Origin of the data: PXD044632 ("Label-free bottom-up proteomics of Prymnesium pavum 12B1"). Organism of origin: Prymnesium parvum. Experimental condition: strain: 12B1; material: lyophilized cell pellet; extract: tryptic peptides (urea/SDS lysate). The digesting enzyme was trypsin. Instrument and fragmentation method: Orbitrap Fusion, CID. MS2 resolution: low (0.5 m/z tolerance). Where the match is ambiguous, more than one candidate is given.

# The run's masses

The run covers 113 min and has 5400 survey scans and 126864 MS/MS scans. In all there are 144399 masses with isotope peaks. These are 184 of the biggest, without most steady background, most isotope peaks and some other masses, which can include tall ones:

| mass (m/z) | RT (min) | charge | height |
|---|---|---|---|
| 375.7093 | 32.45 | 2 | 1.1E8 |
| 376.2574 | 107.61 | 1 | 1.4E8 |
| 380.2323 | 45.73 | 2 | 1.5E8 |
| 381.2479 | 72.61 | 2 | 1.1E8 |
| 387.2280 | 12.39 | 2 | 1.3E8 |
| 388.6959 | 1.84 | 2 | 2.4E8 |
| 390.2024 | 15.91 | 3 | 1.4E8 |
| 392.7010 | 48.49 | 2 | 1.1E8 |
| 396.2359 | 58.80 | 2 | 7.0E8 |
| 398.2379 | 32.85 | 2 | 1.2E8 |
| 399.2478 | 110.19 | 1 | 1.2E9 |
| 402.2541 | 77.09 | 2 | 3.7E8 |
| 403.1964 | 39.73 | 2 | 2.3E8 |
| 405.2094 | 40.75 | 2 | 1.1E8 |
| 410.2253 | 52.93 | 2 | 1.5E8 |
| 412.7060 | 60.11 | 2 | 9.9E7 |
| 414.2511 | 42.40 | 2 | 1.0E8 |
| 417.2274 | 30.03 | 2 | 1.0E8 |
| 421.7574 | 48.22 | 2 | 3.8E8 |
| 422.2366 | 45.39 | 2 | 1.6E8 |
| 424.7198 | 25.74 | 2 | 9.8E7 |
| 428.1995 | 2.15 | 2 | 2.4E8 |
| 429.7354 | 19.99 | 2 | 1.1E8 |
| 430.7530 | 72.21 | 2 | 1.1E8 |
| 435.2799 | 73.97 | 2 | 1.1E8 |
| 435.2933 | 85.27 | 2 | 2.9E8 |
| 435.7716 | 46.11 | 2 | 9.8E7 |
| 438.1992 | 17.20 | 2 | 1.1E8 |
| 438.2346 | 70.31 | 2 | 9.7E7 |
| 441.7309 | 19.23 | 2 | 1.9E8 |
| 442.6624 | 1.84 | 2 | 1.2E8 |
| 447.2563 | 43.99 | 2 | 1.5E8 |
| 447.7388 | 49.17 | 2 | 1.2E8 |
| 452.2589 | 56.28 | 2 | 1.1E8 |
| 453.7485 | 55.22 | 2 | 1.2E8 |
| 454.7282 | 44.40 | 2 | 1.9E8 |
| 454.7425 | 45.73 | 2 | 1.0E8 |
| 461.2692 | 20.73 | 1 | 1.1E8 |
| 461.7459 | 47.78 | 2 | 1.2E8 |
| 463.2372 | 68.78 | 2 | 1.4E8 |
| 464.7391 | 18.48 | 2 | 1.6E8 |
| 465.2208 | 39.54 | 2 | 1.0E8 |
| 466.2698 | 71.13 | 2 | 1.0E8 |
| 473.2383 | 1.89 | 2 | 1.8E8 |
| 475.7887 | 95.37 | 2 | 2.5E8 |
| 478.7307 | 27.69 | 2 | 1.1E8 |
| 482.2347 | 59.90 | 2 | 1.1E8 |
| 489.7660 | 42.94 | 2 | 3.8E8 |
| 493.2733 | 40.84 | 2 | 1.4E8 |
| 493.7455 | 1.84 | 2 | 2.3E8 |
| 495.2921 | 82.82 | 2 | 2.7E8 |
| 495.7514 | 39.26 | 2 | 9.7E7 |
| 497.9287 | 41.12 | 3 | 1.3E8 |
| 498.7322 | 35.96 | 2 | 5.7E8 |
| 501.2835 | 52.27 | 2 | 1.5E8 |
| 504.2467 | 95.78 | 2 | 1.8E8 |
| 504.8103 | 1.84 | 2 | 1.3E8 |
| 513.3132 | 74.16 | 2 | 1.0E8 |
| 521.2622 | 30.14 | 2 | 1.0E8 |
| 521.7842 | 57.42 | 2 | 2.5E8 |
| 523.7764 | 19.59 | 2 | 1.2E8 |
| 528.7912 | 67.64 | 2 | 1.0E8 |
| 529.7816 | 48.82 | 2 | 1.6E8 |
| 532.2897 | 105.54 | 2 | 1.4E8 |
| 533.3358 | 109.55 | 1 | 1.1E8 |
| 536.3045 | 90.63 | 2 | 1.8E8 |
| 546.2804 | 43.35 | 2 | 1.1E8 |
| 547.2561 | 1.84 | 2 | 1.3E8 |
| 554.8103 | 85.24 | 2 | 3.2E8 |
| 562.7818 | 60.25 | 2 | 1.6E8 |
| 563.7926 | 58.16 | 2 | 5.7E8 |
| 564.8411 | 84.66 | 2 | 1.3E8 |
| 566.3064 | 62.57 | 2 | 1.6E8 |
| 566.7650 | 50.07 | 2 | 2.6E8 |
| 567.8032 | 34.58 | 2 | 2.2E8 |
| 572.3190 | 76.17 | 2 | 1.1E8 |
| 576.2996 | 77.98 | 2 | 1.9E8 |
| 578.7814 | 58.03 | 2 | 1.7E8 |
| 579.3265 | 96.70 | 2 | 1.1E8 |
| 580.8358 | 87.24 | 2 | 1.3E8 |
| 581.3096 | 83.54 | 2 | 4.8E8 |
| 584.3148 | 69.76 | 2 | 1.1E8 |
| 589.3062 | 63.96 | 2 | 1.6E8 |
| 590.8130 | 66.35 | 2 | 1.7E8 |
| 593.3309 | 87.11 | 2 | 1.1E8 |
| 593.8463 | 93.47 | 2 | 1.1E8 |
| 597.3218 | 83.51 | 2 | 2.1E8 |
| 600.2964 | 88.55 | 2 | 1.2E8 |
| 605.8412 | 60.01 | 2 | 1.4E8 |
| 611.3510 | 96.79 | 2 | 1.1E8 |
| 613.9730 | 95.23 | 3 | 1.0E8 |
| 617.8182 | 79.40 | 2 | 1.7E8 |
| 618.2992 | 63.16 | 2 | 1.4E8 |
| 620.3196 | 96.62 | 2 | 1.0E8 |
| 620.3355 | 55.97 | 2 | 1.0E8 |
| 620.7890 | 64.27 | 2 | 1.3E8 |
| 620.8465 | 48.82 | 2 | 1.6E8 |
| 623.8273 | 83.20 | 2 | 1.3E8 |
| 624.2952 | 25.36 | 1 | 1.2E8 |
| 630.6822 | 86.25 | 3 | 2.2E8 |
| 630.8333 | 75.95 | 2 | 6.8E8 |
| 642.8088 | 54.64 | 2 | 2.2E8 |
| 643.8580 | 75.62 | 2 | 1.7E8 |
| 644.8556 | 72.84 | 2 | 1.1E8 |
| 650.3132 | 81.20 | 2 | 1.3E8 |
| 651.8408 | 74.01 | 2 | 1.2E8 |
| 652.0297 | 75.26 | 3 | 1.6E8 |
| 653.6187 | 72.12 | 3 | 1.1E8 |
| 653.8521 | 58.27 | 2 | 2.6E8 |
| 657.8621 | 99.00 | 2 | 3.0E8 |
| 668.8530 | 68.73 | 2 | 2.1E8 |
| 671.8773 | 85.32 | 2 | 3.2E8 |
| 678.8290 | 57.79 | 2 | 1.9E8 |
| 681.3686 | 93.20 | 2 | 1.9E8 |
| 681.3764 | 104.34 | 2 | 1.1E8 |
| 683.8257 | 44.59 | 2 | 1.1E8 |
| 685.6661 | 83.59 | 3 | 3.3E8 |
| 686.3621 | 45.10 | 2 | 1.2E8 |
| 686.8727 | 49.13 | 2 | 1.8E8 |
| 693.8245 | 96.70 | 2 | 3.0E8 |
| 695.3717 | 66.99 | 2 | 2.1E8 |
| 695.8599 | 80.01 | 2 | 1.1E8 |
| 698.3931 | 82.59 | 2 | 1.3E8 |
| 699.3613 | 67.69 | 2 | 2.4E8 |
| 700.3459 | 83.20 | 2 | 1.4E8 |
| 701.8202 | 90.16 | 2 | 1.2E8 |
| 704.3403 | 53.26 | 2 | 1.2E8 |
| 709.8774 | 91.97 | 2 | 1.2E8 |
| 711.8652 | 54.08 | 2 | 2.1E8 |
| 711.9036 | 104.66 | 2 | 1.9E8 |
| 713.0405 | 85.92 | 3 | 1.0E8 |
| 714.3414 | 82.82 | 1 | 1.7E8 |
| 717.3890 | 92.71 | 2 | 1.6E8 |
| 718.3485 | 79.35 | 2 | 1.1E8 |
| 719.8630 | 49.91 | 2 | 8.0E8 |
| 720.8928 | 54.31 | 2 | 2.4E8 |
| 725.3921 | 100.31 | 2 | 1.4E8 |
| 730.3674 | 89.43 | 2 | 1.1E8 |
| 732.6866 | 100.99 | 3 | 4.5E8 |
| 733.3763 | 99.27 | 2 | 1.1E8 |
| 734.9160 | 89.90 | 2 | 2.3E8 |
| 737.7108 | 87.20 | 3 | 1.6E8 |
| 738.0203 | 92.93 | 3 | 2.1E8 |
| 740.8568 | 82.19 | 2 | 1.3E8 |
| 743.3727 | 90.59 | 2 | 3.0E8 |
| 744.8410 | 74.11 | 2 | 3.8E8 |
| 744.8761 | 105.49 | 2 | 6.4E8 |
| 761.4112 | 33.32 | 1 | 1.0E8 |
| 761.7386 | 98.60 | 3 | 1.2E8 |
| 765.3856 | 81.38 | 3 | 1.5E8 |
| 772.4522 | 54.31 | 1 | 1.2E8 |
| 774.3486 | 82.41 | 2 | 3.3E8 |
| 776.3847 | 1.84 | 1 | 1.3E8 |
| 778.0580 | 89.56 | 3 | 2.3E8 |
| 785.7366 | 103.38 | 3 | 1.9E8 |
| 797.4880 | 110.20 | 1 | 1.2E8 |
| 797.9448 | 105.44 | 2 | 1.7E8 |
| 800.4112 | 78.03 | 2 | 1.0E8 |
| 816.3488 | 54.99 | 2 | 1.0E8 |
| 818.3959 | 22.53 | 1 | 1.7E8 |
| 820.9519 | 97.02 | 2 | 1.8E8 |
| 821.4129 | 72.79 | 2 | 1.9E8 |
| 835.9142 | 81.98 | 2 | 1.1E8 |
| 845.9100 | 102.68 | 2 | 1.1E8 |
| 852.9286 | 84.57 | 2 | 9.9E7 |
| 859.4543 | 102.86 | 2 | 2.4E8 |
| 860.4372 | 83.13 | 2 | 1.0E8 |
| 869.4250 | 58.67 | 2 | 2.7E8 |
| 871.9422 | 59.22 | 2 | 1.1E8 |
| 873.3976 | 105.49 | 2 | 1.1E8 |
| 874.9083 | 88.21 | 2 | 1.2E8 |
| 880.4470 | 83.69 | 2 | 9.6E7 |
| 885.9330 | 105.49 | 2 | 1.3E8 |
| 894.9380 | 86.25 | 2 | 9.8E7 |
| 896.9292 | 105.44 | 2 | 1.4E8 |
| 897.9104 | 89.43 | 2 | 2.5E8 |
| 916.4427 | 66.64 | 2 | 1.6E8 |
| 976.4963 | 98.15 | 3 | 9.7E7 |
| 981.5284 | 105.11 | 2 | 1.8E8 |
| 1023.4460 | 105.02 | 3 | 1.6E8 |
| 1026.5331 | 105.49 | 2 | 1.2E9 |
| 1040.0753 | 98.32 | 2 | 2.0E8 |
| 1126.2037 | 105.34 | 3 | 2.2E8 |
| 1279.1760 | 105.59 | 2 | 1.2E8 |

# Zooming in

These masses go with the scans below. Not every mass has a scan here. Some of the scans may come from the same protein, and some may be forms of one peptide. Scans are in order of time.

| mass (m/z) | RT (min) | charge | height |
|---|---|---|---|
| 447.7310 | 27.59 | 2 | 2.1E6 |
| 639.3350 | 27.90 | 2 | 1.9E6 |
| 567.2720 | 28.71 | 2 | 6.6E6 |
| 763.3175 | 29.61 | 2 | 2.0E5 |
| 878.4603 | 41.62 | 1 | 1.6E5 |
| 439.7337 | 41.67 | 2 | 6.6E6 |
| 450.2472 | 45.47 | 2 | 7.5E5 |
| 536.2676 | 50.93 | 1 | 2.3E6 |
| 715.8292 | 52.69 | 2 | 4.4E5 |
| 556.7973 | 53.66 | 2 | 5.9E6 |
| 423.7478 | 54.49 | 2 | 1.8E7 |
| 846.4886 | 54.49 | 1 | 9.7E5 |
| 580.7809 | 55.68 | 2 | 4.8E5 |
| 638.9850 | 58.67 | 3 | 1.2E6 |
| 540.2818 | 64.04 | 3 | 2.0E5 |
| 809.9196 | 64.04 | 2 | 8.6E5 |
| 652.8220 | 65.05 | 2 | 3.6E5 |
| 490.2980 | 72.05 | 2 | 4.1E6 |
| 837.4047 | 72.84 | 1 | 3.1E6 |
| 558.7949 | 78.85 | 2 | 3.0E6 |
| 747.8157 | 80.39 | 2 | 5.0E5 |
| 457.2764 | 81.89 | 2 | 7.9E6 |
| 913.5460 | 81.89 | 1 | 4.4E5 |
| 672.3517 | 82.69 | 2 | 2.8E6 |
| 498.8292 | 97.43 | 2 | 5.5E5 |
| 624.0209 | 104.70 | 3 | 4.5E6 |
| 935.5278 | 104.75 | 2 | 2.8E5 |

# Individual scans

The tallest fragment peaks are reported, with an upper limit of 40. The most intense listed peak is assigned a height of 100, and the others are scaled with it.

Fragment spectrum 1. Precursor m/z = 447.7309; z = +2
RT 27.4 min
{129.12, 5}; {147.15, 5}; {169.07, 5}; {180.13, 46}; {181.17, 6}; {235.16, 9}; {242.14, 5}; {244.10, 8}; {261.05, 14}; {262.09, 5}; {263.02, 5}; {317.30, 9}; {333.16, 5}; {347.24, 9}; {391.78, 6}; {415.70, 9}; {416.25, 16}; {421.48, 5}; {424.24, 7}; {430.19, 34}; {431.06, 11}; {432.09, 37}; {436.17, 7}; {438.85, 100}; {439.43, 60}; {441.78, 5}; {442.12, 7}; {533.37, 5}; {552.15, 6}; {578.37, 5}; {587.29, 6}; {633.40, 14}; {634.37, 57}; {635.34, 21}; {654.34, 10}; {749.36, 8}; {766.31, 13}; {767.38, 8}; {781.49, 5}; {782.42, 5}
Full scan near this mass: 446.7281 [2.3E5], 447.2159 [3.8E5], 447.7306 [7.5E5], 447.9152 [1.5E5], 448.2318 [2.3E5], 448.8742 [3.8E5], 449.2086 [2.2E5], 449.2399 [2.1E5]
Ion assignments: 129.12 y1-H2O; 147.15 y1; 242.14 y2-H2O; 244.10 b2-NH3; 261.05 b2; 317.30 y3; 432.09 y4; 438.85 p-H2O(2+); 533.37 y5; 578.37 b5; 634.37 y6; 781.49 y7
Ranked matches:
1. LM[+15.9949]TTDGLK: 99%
From: Sugar phosphate transporter domain-containing protein (AB1Y20_005503, A0AB34J6Q9)

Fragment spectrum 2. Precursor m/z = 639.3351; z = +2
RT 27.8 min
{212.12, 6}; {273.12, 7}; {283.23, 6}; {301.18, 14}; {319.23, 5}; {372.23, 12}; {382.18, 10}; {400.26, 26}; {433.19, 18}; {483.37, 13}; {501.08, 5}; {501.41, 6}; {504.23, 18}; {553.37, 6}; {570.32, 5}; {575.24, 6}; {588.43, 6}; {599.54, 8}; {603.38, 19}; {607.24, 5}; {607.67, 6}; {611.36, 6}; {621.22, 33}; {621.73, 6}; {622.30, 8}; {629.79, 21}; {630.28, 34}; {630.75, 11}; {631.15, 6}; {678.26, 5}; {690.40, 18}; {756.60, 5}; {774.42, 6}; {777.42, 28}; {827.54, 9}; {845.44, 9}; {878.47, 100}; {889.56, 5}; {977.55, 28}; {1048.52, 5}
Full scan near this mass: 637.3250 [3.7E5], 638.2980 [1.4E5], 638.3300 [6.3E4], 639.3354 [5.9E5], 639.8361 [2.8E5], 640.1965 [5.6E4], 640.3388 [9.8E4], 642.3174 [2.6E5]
Ion assignments: 212.12 b3-H2O; 273.12 a4; 283.23 b4-H2O; 301.18 b4; 319.23 y3; 372.23 a5; 382.18 b5-H2O; 400.26 b5; 433.19 y4; 483.37 b6-H2O; 501.41 b6; 504.23 y5; 553.37 y12(2+); 570.32 b7-H2O; 588.43 b7; 603.38 y6; 630.28 p-H2O(2+); 690.40 y7; 774.42 b9; 777.42 y8; 827.54 b10-H2O; 845.44 b10; 878.47 y9; 977.55 y10; 1048.52 y11
Ranked matches:
1. ATGAVTSSVANTAK: 99%
From: Sugar phosphate transporter domain-containing protein (AB1Y20_005503, A0AB34J6Q9)

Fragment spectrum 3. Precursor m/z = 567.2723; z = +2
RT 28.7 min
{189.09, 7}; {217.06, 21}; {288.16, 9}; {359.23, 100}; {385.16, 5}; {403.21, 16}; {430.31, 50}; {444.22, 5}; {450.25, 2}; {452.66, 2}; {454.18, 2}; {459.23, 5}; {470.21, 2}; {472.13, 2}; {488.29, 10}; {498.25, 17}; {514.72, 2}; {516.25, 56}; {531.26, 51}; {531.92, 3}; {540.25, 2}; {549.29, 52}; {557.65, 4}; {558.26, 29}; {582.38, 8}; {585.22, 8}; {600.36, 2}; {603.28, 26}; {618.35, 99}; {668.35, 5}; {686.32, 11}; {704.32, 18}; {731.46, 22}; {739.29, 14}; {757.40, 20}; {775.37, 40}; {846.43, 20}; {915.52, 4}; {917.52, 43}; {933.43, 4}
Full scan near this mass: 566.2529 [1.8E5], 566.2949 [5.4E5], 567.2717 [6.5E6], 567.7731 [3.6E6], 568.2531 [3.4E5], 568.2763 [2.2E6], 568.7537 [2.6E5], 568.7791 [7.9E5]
Ion assignments: 189.09 a2; 217.06 b2; 288.16 b3; 359.23 y3; 385.16 b4-H2O; 403.21 b4; 430.31 y4; 459.23 y9(2+); 488.29 a5; 498.25 b5-H2O; 516.25 b5; 531.26 y5; 558.26 p-H2O(2+); 585.22 b6-H2O; 600.36 y6-H2O; 603.28 b6; 618.35 y6; 686.32 b7-H2O; 704.32 b7; 731.46 y7; 757.40 b8-H2O; 775.37 b8; 846.43 y8; 917.52 y9
Ranked matches:
1. SEADLSTAPSR: 99%
From: Phospholipase B-like (AB1Y20_003905, A0AB34J7W7)

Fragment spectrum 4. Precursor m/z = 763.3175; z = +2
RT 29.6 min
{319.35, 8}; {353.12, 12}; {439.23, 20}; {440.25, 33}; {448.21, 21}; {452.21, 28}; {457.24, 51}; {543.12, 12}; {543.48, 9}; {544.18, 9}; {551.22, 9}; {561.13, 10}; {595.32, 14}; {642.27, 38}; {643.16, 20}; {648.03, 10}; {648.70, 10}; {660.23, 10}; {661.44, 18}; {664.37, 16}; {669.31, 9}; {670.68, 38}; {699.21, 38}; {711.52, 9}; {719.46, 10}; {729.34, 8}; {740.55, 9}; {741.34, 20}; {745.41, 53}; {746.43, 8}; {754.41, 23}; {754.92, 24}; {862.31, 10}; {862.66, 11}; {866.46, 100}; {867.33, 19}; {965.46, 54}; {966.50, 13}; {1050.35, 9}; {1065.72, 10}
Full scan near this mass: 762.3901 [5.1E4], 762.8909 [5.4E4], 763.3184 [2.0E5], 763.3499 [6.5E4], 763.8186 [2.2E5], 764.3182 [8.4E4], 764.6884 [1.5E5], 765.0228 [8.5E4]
Ion assignments: 319.35 y3; 642.27 b6-H2O; 643.16 b6-H2O 13C; 660.23 b6; 664.37 y6; 699.21 y13(2+); 719.46 a7; 729.34 b7-H2O; 754.41 p-H2O(2+); 862.31 b8; 866.46 y8; 867.33 y8 13C; 965.46 y9; 966.50 y9 13C
Ranked matches:
1. ETAC[+57.0215]VVSDGC[+57.0215]QSGR: 90%
From: Transmembrane protein family 132 fourth domain-containing protein (AB1Y20_002800, A0AB34JA57)

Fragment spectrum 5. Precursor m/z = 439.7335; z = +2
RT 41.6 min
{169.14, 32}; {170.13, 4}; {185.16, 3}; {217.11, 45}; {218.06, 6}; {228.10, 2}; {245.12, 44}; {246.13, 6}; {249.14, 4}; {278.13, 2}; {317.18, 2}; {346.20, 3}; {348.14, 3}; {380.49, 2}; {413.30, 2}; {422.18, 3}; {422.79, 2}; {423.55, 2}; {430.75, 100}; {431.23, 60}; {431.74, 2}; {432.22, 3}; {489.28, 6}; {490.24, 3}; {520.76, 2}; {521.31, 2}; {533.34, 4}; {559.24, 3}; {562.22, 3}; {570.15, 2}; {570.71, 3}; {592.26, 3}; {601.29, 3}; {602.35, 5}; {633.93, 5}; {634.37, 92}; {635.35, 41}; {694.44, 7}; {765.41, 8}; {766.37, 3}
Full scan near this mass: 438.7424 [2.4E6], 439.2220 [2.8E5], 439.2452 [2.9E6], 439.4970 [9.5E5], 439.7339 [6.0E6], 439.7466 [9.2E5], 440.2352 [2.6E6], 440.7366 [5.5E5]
Relative to scan 1, this peptide measures about 15.99 Da lighter. The peaks in common include that scan's y3, y5 and y6. Moved by the same mass: scan 1's b2 to 245.12, b5 to 562.22, y7 to 765.41.
Ion assignments: 217.11 a2; 245.12 b2; 317.18 y3; 346.20 b3; 430.75 p-H2O(2+); 533.34 y5; 562.22 b5; 601.29 b6-H2O; 634.37 y6; 635.35 y6 13C; 765.41 y7; 766.37 y7 13C
Ranked matches:
1. LMTTDGLK: 99%
From: Sugar phosphate transporter domain-containing protein (AB1Y20_005503, A0AB34J6Q9)

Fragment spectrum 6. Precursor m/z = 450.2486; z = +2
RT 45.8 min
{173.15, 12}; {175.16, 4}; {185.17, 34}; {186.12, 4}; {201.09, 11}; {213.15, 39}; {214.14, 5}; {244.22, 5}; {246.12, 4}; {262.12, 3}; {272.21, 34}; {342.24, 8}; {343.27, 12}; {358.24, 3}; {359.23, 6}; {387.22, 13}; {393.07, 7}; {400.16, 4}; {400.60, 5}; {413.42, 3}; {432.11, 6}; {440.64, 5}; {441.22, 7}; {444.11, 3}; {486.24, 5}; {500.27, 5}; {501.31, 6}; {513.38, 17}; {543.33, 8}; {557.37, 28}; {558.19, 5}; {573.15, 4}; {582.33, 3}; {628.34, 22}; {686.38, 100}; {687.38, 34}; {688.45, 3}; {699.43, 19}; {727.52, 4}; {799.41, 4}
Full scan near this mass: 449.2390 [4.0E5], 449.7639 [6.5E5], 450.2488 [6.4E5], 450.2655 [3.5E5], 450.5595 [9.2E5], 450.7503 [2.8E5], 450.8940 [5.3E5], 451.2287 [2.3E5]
Ion assignments: 173.15 a2; 175.16 y1; 201.09 b2; 244.22 a3; 272.21 y2 or b3; 343.27 b4; 387.22 y3; 400.16 b5; 500.27 y4; 513.38 b6; 557.37 y5; 558.19 y5 13C; 628.34 y6 or b7; 699.43 y7
Ranked matches:
1. SLAAGIDPR: 99%
From: HMG box domain-containing protein (AB1Y20_002792, A0AB34JAE1)

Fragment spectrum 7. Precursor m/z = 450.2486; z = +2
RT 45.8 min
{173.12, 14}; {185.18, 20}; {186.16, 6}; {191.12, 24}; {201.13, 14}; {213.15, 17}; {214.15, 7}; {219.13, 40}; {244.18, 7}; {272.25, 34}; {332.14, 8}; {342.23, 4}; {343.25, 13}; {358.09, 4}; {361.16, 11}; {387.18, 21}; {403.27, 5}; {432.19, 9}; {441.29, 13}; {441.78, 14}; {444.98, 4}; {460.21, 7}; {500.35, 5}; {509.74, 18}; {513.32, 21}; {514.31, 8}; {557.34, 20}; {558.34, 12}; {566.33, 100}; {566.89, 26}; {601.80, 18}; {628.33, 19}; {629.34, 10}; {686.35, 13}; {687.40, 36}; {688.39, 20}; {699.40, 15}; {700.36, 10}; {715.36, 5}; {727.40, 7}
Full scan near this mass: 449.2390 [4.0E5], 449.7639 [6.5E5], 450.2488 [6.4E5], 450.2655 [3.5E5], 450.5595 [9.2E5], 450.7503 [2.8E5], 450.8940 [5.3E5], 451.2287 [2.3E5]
Same precursor as scan 6 and at about the same time. Recurring here: that scan's b2, b4, b6, y3, y4, y5 and y7.
Ion assignments: 173.12 a2; 201.13 b2; 244.18 a3; 272.25 y2 or b3; 343.25 b4; 387.18 y3; 441.29 p-H2O(2+); 500.35 y4; 513.32 b6; 514.31 b6 13C; 557.34 y5; 628.33 y6 or b7; 699.40 y7
Ranked matches:
1. SLAAGIDPR: 99%
From: HMG box domain-containing protein (AB1Y20_002792, A0AB34JAE1)

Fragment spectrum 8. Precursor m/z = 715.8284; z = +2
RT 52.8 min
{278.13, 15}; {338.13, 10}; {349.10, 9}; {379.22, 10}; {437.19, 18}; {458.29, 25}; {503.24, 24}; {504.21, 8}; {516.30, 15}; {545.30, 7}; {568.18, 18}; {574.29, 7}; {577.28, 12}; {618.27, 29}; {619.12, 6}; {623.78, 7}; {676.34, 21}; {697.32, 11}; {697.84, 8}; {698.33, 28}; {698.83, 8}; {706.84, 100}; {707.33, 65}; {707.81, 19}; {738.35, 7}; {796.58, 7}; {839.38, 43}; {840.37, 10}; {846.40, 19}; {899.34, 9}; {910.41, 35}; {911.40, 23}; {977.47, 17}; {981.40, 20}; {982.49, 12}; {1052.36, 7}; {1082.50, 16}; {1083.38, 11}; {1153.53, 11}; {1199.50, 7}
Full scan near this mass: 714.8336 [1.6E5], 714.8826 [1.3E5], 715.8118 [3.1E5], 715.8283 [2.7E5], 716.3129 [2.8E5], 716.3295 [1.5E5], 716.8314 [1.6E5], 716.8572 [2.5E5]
Ion assignments: 338.13 b3-NH3; 437.19 b4-NH3; 503.24 y4; 504.21 y4 13C; 568.18 b5-NH3; 618.27 y5; 619.12 y5 13C; 697.32 b6-NH3; 706.84 p-H2O(2+); 796.58 b7-NH3; 846.40 y7; 910.41 b8-H2O; 977.47 y8
Ranked matches:
1. QPEVMEVDEQAR: 90%
From: HMG box domain-containing protein (AB1Y20_002792, A0AB34JAE1)

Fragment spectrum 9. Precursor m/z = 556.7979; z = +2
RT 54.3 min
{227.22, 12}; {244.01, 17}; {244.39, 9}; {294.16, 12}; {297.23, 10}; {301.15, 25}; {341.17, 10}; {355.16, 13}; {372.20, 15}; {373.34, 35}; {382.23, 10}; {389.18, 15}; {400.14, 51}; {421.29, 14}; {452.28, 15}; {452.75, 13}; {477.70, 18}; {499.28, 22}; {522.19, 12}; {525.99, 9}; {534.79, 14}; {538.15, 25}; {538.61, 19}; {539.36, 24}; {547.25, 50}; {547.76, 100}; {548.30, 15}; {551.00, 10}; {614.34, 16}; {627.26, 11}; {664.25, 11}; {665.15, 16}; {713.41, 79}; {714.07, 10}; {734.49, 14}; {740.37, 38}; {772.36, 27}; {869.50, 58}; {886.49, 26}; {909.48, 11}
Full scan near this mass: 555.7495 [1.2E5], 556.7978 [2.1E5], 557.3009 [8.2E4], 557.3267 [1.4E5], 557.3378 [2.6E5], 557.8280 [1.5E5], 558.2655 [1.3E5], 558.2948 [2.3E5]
Ion assignments: 244.01 b2; 301.15 b3; 355.16 y3-H2O; 372.20 a4; 373.34 y3; 382.23 b4-H2O; 400.14 b4; 499.28 b5; 547.76 p-H2O(2+); 614.34 y5; 627.26 b6; 713.41 y6; 740.37 b7; 869.50 y8
Ranked matches:
1. DQGVVQLPEK: 99%
From: Leucine-rich repeat-containing protein 57 (AB1Y20_006077, A0AB34J1L5)

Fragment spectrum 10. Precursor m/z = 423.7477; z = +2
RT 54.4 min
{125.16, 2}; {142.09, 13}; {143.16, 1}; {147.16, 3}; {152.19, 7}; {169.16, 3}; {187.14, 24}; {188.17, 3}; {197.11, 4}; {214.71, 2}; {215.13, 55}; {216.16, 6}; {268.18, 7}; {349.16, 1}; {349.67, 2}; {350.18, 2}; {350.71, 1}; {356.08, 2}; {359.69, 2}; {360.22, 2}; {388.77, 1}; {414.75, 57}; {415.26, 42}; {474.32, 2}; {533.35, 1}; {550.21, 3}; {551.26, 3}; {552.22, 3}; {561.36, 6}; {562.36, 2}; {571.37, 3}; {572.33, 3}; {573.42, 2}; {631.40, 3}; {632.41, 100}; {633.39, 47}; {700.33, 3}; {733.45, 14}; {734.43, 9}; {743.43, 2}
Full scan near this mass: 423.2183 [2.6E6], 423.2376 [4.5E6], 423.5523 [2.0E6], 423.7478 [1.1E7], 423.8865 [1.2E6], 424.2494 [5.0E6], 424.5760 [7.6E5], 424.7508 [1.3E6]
Ion assignments: 147.16 y1; 187.14 a2; 197.11 b2-H2O; 215.13 b2; 268.18 b3-H2O; 414.75 p-H2O(2+); 561.36 y5; 562.36 y5 13C; 632.41 y6; 633.39 y6 13C; 700.33 b7; 733.45 y7; 734.43 y7 13C
Ranked matches:
1. LTASDLVK: 99%
From: Sugar phosphate transporter domain-containing protein (AB1Y20_005503, A0AB34J6Q9)

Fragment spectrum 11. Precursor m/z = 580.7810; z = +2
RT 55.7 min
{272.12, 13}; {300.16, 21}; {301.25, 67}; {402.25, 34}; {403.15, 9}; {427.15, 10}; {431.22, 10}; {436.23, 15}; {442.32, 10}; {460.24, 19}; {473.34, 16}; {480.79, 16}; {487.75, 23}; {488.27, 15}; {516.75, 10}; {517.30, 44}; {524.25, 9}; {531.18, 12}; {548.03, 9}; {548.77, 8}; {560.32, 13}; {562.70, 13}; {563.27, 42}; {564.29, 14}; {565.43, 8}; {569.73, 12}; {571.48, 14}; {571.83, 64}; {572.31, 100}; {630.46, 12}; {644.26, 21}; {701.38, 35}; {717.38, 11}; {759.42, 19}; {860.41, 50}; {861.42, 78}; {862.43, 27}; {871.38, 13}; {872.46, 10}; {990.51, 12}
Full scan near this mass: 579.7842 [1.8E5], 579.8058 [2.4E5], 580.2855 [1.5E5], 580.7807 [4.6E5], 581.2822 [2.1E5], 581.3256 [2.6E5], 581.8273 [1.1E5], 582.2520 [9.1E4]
Ion assignments: 272.12 a3; 300.16 b3; 301.25 y3; 402.25 y4; 403.15 y4 13C; 431.22 y8(2+); 460.24 b4; 487.75 y9(2+); 517.30 y5; 531.18 b5; 571.83 p-H2O(2+); 630.46 y6; 644.26 b6; 701.38 y7; 759.42 b7; 860.41 b8; 861.42 y8; 862.43 y8 13C
Ranked matches:
1. DAIC[+57.0215]ALDTPGK: 99%
From: NAD(P)(+)--arginine ADP-ribosyltransferase (AB1Y20_023064, A0AB34JG02)

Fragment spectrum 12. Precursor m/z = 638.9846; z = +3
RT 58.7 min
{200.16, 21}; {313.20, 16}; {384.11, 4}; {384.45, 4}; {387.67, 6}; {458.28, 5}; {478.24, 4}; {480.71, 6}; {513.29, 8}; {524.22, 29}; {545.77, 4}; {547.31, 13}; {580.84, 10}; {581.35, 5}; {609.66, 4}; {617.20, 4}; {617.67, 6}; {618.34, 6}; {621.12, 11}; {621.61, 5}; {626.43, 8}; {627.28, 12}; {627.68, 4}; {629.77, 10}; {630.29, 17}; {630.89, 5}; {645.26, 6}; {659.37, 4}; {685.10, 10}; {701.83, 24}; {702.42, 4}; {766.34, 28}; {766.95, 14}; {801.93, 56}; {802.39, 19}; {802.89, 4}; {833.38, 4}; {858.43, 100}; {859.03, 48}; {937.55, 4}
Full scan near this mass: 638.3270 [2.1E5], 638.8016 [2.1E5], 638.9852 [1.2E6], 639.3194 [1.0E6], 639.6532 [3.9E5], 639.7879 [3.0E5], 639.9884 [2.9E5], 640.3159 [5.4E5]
Ion assignments: 200.16 b2; 313.20 b3; 384.11 b4; 478.24 b9(2+); 480.71 y9(2+); 513.29 b5; 547.31 y5; 580.84 y11(2+); 626.43 b6; 645.26 y12(2+); 685.10 b13(2+); 701.83 y13(2+); 766.34 y14(2+); 801.93 y15(2+); 858.43 y16(2+); 937.55 b9-H2O
Ranked matches:
1. AQLAELEAEGEARPSTSR: 99%
From: Protein kinase domain-containing protein (AB1Y20_016523, A0AB34ID12)

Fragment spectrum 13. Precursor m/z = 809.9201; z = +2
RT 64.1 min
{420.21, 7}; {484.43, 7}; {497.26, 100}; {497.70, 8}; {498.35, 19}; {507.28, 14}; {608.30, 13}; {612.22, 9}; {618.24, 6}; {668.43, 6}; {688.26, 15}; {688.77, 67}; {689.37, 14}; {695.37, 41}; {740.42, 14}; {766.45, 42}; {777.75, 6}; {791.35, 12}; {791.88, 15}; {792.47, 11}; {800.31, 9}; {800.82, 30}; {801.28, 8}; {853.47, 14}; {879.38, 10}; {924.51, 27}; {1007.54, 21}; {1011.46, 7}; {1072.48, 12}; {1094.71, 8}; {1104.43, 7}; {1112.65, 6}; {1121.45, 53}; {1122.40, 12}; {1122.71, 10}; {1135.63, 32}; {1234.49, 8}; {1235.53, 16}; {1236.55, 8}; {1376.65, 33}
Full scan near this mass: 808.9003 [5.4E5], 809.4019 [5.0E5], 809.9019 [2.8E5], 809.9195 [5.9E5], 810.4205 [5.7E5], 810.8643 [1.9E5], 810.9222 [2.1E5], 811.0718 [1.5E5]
Ion assignments: 420.21 y4; 484.43 b5; 507.28 y5; 608.30 y6; 612.22 b6; 618.24 y12(2+); 688.77 y14(2+); 695.37 y7; 740.42 b7; 766.45 y8; 800.82 p-H2O(2+); 853.47 b8; 879.38 y9; 924.51 b9; 1007.54 y10; 1011.46 b10; 1094.71 b11-H2O; 1112.65 b11; 1135.63 y11; 1376.65 y14
Ranked matches:
1. LEAAVQQLASTSSSAR: 99%
From: Protein kinase domain-containing protein (AB1Y20_016523, A0AB34ID12)

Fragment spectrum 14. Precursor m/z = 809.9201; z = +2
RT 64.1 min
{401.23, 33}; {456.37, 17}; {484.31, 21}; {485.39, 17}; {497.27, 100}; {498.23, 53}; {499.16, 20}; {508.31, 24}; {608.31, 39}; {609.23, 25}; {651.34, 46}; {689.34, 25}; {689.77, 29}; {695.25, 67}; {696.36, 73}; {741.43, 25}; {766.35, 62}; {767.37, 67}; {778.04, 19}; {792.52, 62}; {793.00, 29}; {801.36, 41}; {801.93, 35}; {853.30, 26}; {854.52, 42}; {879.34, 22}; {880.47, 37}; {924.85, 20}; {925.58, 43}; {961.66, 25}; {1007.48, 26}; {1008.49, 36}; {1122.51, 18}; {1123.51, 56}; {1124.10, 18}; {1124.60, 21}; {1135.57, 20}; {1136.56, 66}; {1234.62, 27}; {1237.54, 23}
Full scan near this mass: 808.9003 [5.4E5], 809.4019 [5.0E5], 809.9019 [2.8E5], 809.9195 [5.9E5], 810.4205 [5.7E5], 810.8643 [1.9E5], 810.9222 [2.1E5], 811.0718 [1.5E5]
Same precursor as scan 13 and at about the same time. Shared peaks include that scan's b5, y6, y7, y8, y9, y10 and y11.
Ion assignments: 484.31 b5; 608.31 y6; 689.34 y14(2+); 695.25 y7; 766.35 y8; 801.36 p-H2O(2+); 879.34 y9; 1007.48 y10; 1135.57 y11; 1234.62 y12
Ranked matches:
1. LEAAVQQLASTSSSAR: 99%
From: Protein kinase domain-containing protein (AB1Y20_016523, A0AB34ID12)

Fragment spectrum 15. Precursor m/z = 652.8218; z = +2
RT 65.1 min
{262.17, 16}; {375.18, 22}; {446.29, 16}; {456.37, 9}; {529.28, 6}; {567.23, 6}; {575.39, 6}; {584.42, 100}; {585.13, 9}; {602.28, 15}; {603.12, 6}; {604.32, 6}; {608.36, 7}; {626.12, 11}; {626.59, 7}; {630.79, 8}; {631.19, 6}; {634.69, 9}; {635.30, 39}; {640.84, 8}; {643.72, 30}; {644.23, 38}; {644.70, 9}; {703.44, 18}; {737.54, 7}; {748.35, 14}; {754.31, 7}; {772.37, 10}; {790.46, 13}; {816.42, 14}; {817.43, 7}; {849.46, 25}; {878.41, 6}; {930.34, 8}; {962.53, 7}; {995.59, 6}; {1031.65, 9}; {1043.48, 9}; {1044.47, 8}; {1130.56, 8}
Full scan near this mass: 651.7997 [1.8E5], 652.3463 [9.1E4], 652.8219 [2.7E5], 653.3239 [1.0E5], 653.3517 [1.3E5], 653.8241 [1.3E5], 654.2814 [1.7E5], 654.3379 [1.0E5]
Ion assignments: 262.17 y2; 375.18 y3; 446.29 y4; 575.39 y5; 584.42 b6-H2O; 602.28 b6; 603.12 b6 13C; 644.23 p-H2O(2+); 703.44 y6; 816.42 y7; 817.43 y7 13C; 930.34 b9; 1031.65 y9; 1043.48 b10; 1130.56 b11
Ranked matches:
1. GSESQLQEALSR: 99%
From: NAD(P)(+)--arginine ADP-ribosyltransferase (AB1Y20_023064, A0AB34JG02)

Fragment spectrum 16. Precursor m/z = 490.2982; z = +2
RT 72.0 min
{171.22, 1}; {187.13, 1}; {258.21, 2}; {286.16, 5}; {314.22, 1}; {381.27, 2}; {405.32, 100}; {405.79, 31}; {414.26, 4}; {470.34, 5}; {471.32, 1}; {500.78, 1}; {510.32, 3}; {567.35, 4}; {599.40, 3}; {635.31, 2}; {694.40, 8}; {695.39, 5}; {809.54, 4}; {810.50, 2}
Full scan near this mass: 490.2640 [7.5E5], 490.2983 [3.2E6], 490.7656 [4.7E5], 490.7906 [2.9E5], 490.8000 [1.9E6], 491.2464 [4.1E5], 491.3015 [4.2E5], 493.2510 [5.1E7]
Ion assignments: 381.27 b4; 405.32 y7(2+); 470.34 y4; 471.32 y4 13C; 510.32 b5; 599.40 y5; 694.40 y6-H2O; 809.54 y7; 810.50 y7 13C
Ranked matches:
1. GLPLEPVVR: 90%
From: Phospholipase B-like (AB1Y20_003905, A0AB34J7W7)

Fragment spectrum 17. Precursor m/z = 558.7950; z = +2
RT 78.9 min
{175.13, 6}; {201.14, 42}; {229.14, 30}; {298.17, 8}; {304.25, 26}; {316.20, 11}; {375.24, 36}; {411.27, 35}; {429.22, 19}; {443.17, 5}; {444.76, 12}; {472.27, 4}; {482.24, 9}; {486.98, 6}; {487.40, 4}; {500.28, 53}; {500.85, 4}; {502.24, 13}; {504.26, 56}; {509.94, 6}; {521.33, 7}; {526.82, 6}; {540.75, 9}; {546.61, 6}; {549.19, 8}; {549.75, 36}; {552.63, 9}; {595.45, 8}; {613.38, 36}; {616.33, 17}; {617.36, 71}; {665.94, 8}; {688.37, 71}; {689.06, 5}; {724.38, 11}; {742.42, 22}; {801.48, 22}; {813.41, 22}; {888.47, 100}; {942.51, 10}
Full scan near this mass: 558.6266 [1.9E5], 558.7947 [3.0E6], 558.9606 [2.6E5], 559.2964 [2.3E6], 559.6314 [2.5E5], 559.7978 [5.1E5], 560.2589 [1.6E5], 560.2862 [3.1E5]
Ion assignments: 175.13 y1; 201.14 a2; 229.14 b2; 298.17 b3-H2O; 304.25 y2; 316.20 b3; 375.24 y3; 411.27 b4-H2O; 429.22 b4; 444.76 y8(2+); 472.27 a5; 482.24 b5-H2O; 500.28 b5; 504.26 y4; 549.75 p-H2O(2+); 595.45 b6-H2O; 613.38 b6; 617.36 y5; 688.37 y6; 724.38 b7-H2O; 742.42 b7; 801.48 y7; 813.41 b8; 888.47 y8; 942.51 b9
Ranked matches:
1. DISLALEAER: 99%
From: Phospholipase B-like (AB1Y20_003905, A0AB34J7W7)

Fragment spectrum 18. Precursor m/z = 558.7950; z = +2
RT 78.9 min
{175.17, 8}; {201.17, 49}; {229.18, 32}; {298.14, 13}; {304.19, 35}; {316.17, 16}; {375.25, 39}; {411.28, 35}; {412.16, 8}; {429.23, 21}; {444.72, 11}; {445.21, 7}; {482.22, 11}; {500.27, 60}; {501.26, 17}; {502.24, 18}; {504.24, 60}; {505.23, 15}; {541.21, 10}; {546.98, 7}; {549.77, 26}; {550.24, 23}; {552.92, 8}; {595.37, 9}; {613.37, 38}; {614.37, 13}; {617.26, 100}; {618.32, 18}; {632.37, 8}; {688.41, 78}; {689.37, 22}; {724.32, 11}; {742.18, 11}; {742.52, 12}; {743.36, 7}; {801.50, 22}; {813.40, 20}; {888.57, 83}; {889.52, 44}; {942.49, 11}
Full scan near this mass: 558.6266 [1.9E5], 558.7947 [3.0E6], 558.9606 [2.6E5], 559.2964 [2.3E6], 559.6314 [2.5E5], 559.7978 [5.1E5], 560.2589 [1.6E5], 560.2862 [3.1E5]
The same precursor as scan 17 and at about the same time. Shared peaks include scan 17's y2, y3, y4, y5, y6, y7, y8 and y8(2+).
Ion assignments: 175.17 y1; 201.17 a2; 229.18 b2; 298.14 b3-H2O; 304.19 y2; 316.17 b3; 375.25 y3; 411.28 b4-H2O; 412.16 b4-H2O 13C; 429.23 b4; 444.72 y8(2+); 482.22 b5-H2O; 500.27 b5; 501.26 b5 13C; 504.24 y4; 505.23 y4 13C; 549.77 p-H2O(2+); 595.37 b6-H2O; 613.37 b6; 614.37 b6 13C; 617.26 y5; 618.32 y5 13C; 688.41 y6; 689.37 y6 13C; 724.32 b7-H2O; 742.52 b7; 743.36 b7 13C; 801.50 y7; 813.40 b8; 888.57 y8; 889.52 y8 13C; 942.49 b9
Ranked matches:
1. DISLALEAER: 99%
From: Phospholipase B-like (AB1Y20_003905, A0AB34J7W7)

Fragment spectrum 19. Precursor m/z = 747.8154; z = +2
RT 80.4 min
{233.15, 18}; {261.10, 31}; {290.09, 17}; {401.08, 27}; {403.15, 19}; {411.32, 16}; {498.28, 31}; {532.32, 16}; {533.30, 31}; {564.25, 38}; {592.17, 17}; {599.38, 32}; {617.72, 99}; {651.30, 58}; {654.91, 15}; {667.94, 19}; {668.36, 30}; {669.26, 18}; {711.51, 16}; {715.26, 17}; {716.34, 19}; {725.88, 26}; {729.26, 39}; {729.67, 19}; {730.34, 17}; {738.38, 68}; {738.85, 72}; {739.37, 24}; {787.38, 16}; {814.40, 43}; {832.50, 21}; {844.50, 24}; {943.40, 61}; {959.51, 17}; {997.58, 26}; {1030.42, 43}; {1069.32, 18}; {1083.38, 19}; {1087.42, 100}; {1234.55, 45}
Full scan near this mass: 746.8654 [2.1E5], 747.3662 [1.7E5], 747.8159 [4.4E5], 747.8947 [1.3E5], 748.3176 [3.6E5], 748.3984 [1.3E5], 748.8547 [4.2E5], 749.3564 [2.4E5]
Ion assignments: 233.15 a2; 261.10 b2; 290.09 y2; 564.25 y4; 617.72 y10(2+); 651.30 y5; 738.85 p-H2O(2+); 814.40 y6; 844.50 b7; 943.40 y7; 1030.42 y8; 1087.42 y9; 1234.55 y10
Ranked matches:
1. FLFGSEYSNC[+57.0215]DR: 99%
From: Nucleotide-diphospho-sugar transferase domain-containing protein (AB1Y20_023121, A0AB34JFB2)

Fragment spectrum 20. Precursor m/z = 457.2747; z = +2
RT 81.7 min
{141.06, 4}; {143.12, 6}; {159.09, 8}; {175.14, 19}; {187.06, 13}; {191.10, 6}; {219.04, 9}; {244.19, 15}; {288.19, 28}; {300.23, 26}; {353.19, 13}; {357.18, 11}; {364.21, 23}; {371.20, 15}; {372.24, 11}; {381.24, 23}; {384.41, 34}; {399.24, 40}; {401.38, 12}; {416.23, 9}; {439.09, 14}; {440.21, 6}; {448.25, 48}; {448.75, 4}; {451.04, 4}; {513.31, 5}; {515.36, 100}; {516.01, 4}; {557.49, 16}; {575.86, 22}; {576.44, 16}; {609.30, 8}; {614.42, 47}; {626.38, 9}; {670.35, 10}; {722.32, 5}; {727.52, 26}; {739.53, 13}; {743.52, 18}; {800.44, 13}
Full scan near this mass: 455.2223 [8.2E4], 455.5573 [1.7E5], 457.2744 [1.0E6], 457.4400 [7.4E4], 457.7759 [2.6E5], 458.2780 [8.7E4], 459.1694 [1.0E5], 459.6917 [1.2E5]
Ion assignments: 159.09 a2; 175.14 y1; 187.06 b2; 288.19 y2; 300.23 b3; 364.21 y6(2+); 381.24 b4-H2O; 399.24 b4; 401.38 y3; 448.25 p-H2O(2+); 513.31 b5; 515.36 y4; 609.30 b6-NH3; 614.42 y5; 626.38 b6; 722.32 b7-NH3; 727.52 y6; 739.53 b7
Ranked matches:
1. ADLVNILR: 99%
From: Isopentenyl-diphosphate delta-isomerase (AB1Y20_008663, A0AB34IUI3)

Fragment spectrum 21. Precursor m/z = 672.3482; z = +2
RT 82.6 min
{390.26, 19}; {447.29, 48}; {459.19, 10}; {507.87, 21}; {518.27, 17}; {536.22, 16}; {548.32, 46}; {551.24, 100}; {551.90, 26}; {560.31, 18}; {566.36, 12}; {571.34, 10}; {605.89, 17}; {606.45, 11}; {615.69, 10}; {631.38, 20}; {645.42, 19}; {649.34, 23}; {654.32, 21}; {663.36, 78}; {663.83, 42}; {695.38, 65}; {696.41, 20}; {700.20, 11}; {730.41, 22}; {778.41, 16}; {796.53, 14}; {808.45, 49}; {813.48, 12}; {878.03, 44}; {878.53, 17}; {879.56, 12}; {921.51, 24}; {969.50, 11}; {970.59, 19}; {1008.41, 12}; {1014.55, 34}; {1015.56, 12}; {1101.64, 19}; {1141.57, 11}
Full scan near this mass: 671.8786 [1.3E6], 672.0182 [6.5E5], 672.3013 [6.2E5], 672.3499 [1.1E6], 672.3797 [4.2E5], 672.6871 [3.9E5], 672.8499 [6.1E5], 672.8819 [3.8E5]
Ion assignments: 390.26 y3; 447.29 y4; 518.27 b5-H2O; 536.22 b5; 548.32 y5; 571.34 y10(2+); 631.38 b6-H2O; 649.34 b6; 663.36 p-H2O(2+); 695.38 y6; 696.41 y6 13C; 778.41 b7-H2O; 796.53 b7; 808.45 y7; 921.51 y8; 1141.57 y10
Ranked matches:
1. TTGYLLFTGSQR: 99%
From: HMG box domain-containing protein (AB1Y20_002792, A0AB34JAE1)

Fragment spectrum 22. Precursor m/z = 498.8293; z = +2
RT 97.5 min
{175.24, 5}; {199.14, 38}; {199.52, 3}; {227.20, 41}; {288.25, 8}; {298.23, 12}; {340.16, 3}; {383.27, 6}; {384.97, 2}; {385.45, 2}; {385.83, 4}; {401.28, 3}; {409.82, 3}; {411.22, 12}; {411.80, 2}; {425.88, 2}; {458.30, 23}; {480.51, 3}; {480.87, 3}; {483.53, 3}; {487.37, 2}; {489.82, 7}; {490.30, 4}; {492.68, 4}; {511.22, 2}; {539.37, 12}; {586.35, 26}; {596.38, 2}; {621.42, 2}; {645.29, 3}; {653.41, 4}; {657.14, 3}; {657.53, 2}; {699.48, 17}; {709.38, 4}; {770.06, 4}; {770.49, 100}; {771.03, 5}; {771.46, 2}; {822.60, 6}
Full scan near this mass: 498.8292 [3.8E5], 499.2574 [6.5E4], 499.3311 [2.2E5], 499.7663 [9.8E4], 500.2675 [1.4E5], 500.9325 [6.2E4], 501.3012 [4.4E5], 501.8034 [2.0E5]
Ion assignments: 175.24 y1; 199.14 a2; 227.20 b2; 288.25 y2; 298.23 b3; 385.83 y7(2+); 401.28 y3; 411.22 b4; 458.30 y4; 489.82 p-H2O(2+); 539.37 b5; 586.35 y5; 596.38 b6; 699.48 y6; 709.38 b7; 770.49 y7; 822.60 b8
Ranked matches:
1. LIALQGLLR: 99%
From: Nucleotide-diphospho-sugar transferase domain-containing protein (AB1Y20_023121, A0AB34JFB2)

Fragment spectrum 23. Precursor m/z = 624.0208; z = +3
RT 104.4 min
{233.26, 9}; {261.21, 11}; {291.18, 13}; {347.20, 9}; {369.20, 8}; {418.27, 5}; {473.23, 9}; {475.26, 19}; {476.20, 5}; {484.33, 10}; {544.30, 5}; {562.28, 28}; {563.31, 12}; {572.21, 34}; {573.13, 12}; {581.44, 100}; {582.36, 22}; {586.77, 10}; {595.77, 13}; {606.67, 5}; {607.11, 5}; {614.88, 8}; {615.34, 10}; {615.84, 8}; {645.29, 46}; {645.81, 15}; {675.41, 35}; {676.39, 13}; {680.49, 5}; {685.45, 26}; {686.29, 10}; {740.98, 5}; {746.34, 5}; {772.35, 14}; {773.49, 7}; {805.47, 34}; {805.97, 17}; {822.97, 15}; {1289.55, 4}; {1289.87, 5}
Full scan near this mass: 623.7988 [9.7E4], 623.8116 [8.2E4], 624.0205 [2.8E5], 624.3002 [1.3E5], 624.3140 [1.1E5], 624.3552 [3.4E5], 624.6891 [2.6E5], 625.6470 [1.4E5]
Ion assignments: 233.26 a2; 261.21 b2; 291.18 y5(2+); 369.20 y3-H2O; 484.33 y4; 562.28 a5; 572.21 b5-H2O; 573.13 b5-H2O 13C; 581.44 y5; 582.36 y5 13C; 586.77 y15(3+) or b10-H2O(2+); 595.77 b10(2+); 645.29 b11(2+); 680.49 y6; 740.98 y13(2+); 746.34 b6; 805.47 y14(2+); 1289.87 b11
Ranked matches:
1. LFEEARPLSFVPPIVR: 90%
From: Phospholipase B-like (AB1Y20_003905, A0AB34J7W7)

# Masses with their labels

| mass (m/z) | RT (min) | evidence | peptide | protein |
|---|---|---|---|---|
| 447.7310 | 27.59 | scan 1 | LM[+15.9949]TTDGLK | Sugar phosphate transporter domain-containing protein (A0AB34J6Q9) |
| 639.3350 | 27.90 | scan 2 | ATGAVTSSVANTAK | Sugar phosphate transporter domain-containing protein (A0AB34J6Q9) |
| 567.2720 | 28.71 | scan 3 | SEADLSTAPSR | Phospholipase B-like (A0AB34J7W7) |
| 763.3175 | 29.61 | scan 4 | ETAC[+57.0215]VVSDGC[+57.0215]QSGR | Transmembrane protein family 132 fourth domain-containing protein (A0AB34JA57) |
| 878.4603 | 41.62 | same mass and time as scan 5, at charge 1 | LMTTDGLK | Sugar phosphate transporter domain-containing protein (A0AB34J6Q9) |
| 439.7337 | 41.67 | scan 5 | LMTTDGLK | Sugar phosphate transporter domain-containing protein (A0AB34J6Q9) |
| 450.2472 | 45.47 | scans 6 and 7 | SLAAGIDPR | HMG box domain-containing protein (A0AB34JAE1) |
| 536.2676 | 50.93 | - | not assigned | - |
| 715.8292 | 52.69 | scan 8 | QPEVMEVDEQAR | HMG box domain-containing protein (A0AB34JAE1) |
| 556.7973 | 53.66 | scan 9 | DQGVVQLPEK | Leucine-rich repeat-containing protein 57 (A0AB34J1L5) |
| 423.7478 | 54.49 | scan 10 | LTASDLVK | Sugar phosphate transporter domain-containing protein (A0AB34J6Q9) |
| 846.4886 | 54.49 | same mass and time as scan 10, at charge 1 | LTASDLVK | Sugar phosphate transporter domain-containing protein (A0AB34J6Q9) |
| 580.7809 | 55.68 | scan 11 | DAIC[+57.0215]ALDTPGK | NAD(P)(+)--arginine ADP-ribosyltransferase (A0AB34JG02) |
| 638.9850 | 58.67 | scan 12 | AQLAELEAEGEARPSTSR | Protein kinase domain-containing protein (A0AB34ID12) |
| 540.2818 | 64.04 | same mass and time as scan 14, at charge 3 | LEAAVQQLASTSSSAR | Protein kinase domain-containing protein (A0AB34ID12) |
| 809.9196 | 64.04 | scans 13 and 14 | LEAAVQQLASTSSSAR | Protein kinase domain-containing protein (A0AB34ID12) |
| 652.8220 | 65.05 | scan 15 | GSESQLQEALSR | NAD(P)(+)--arginine ADP-ribosyltransferase (A0AB34JG02) |
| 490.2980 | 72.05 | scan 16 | GLPLEPVVR | Phospholipase B-like (A0AB34J7W7) |
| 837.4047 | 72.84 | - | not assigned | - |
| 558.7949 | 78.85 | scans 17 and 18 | DISLALEAER | Phospholipase B-like (A0AB34J7W7) |
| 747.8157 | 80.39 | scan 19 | FLFGSEYSNC[+57.0215]DR | Nucleotide-diphospho-sugar transferase domain-containing protein (A0AB34JFB2) |
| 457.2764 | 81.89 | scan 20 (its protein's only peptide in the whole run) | ADLVNILR | Isopentenyl-diphosphate delta-isomerase (A0AB34IUI3) (rests on one peptide) |
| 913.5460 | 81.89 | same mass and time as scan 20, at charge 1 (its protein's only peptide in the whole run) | ADLVNILR | Isopentenyl-diphosphate delta-isomerase (A0AB34IUI3) (rests on one peptide) |
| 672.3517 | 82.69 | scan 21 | TTGYLLFTGSQR | HMG box domain-containing protein (A0AB34JAE1) |
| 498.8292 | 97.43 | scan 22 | LIALQGLLR | Nucleotide-diphospho-sugar transferase domain-containing protein (A0AB34JFB2) |
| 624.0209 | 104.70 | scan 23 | LFEEARPLSFVPPIVR | Phospholipase B-like (A0AB34J7W7) |
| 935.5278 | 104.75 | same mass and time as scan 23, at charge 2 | LFEEARPLSFVPPIVR | Phospholipase B-like (A0AB34J7W7) |

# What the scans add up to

- Scans 1, 2, 5 and 10: 3 peptides of Sugar phosphate transporter domain-containing protein (AB1Y20_005503, A0AB34J6Q9). These scans cover residues 85-92, 198-205 and 275-288 of its 341 residues.
- Scans 3, 16, 17, 18 and 23: 4 peptides of Phospholipase B-like (AB1Y20_003905, A0AB34J7W7). These scans cover residues 37-52, 142-150, 269-278 and 413-423 of its 592 residues.
- Scans 6, 7, 8 and 21: 3 peptides of HMG box domain-containing protein (AB1Y20_002792, A0AB34JAE1). These scans cover residues 35-46, 64-75 and 77-85 of its 243 residues.
- Scans 11 and 15: 2 peptides of NAD(P)(+)--arginine ADP-ribosyltransferase (AB1Y20_023064, A0AB34JG02). These scans cover residues 107-117 and 939-950 of its 1245 residues.
- Scans 12, 13 and 14: 2 peptides of Protein kinase domain-containing protein (AB1Y20_016523, A0AB34ID12). These scans cover residues 349-364 and 441-458 of its 486 residues.
- Scans 19 and 22: 2 peptides of Nucleotide-diphospho-sugar transferase domain-containing protein (AB1Y20_023121, A0AB34JFB2). These scans cover residues 141-149 and 185-196 of its 387 residues.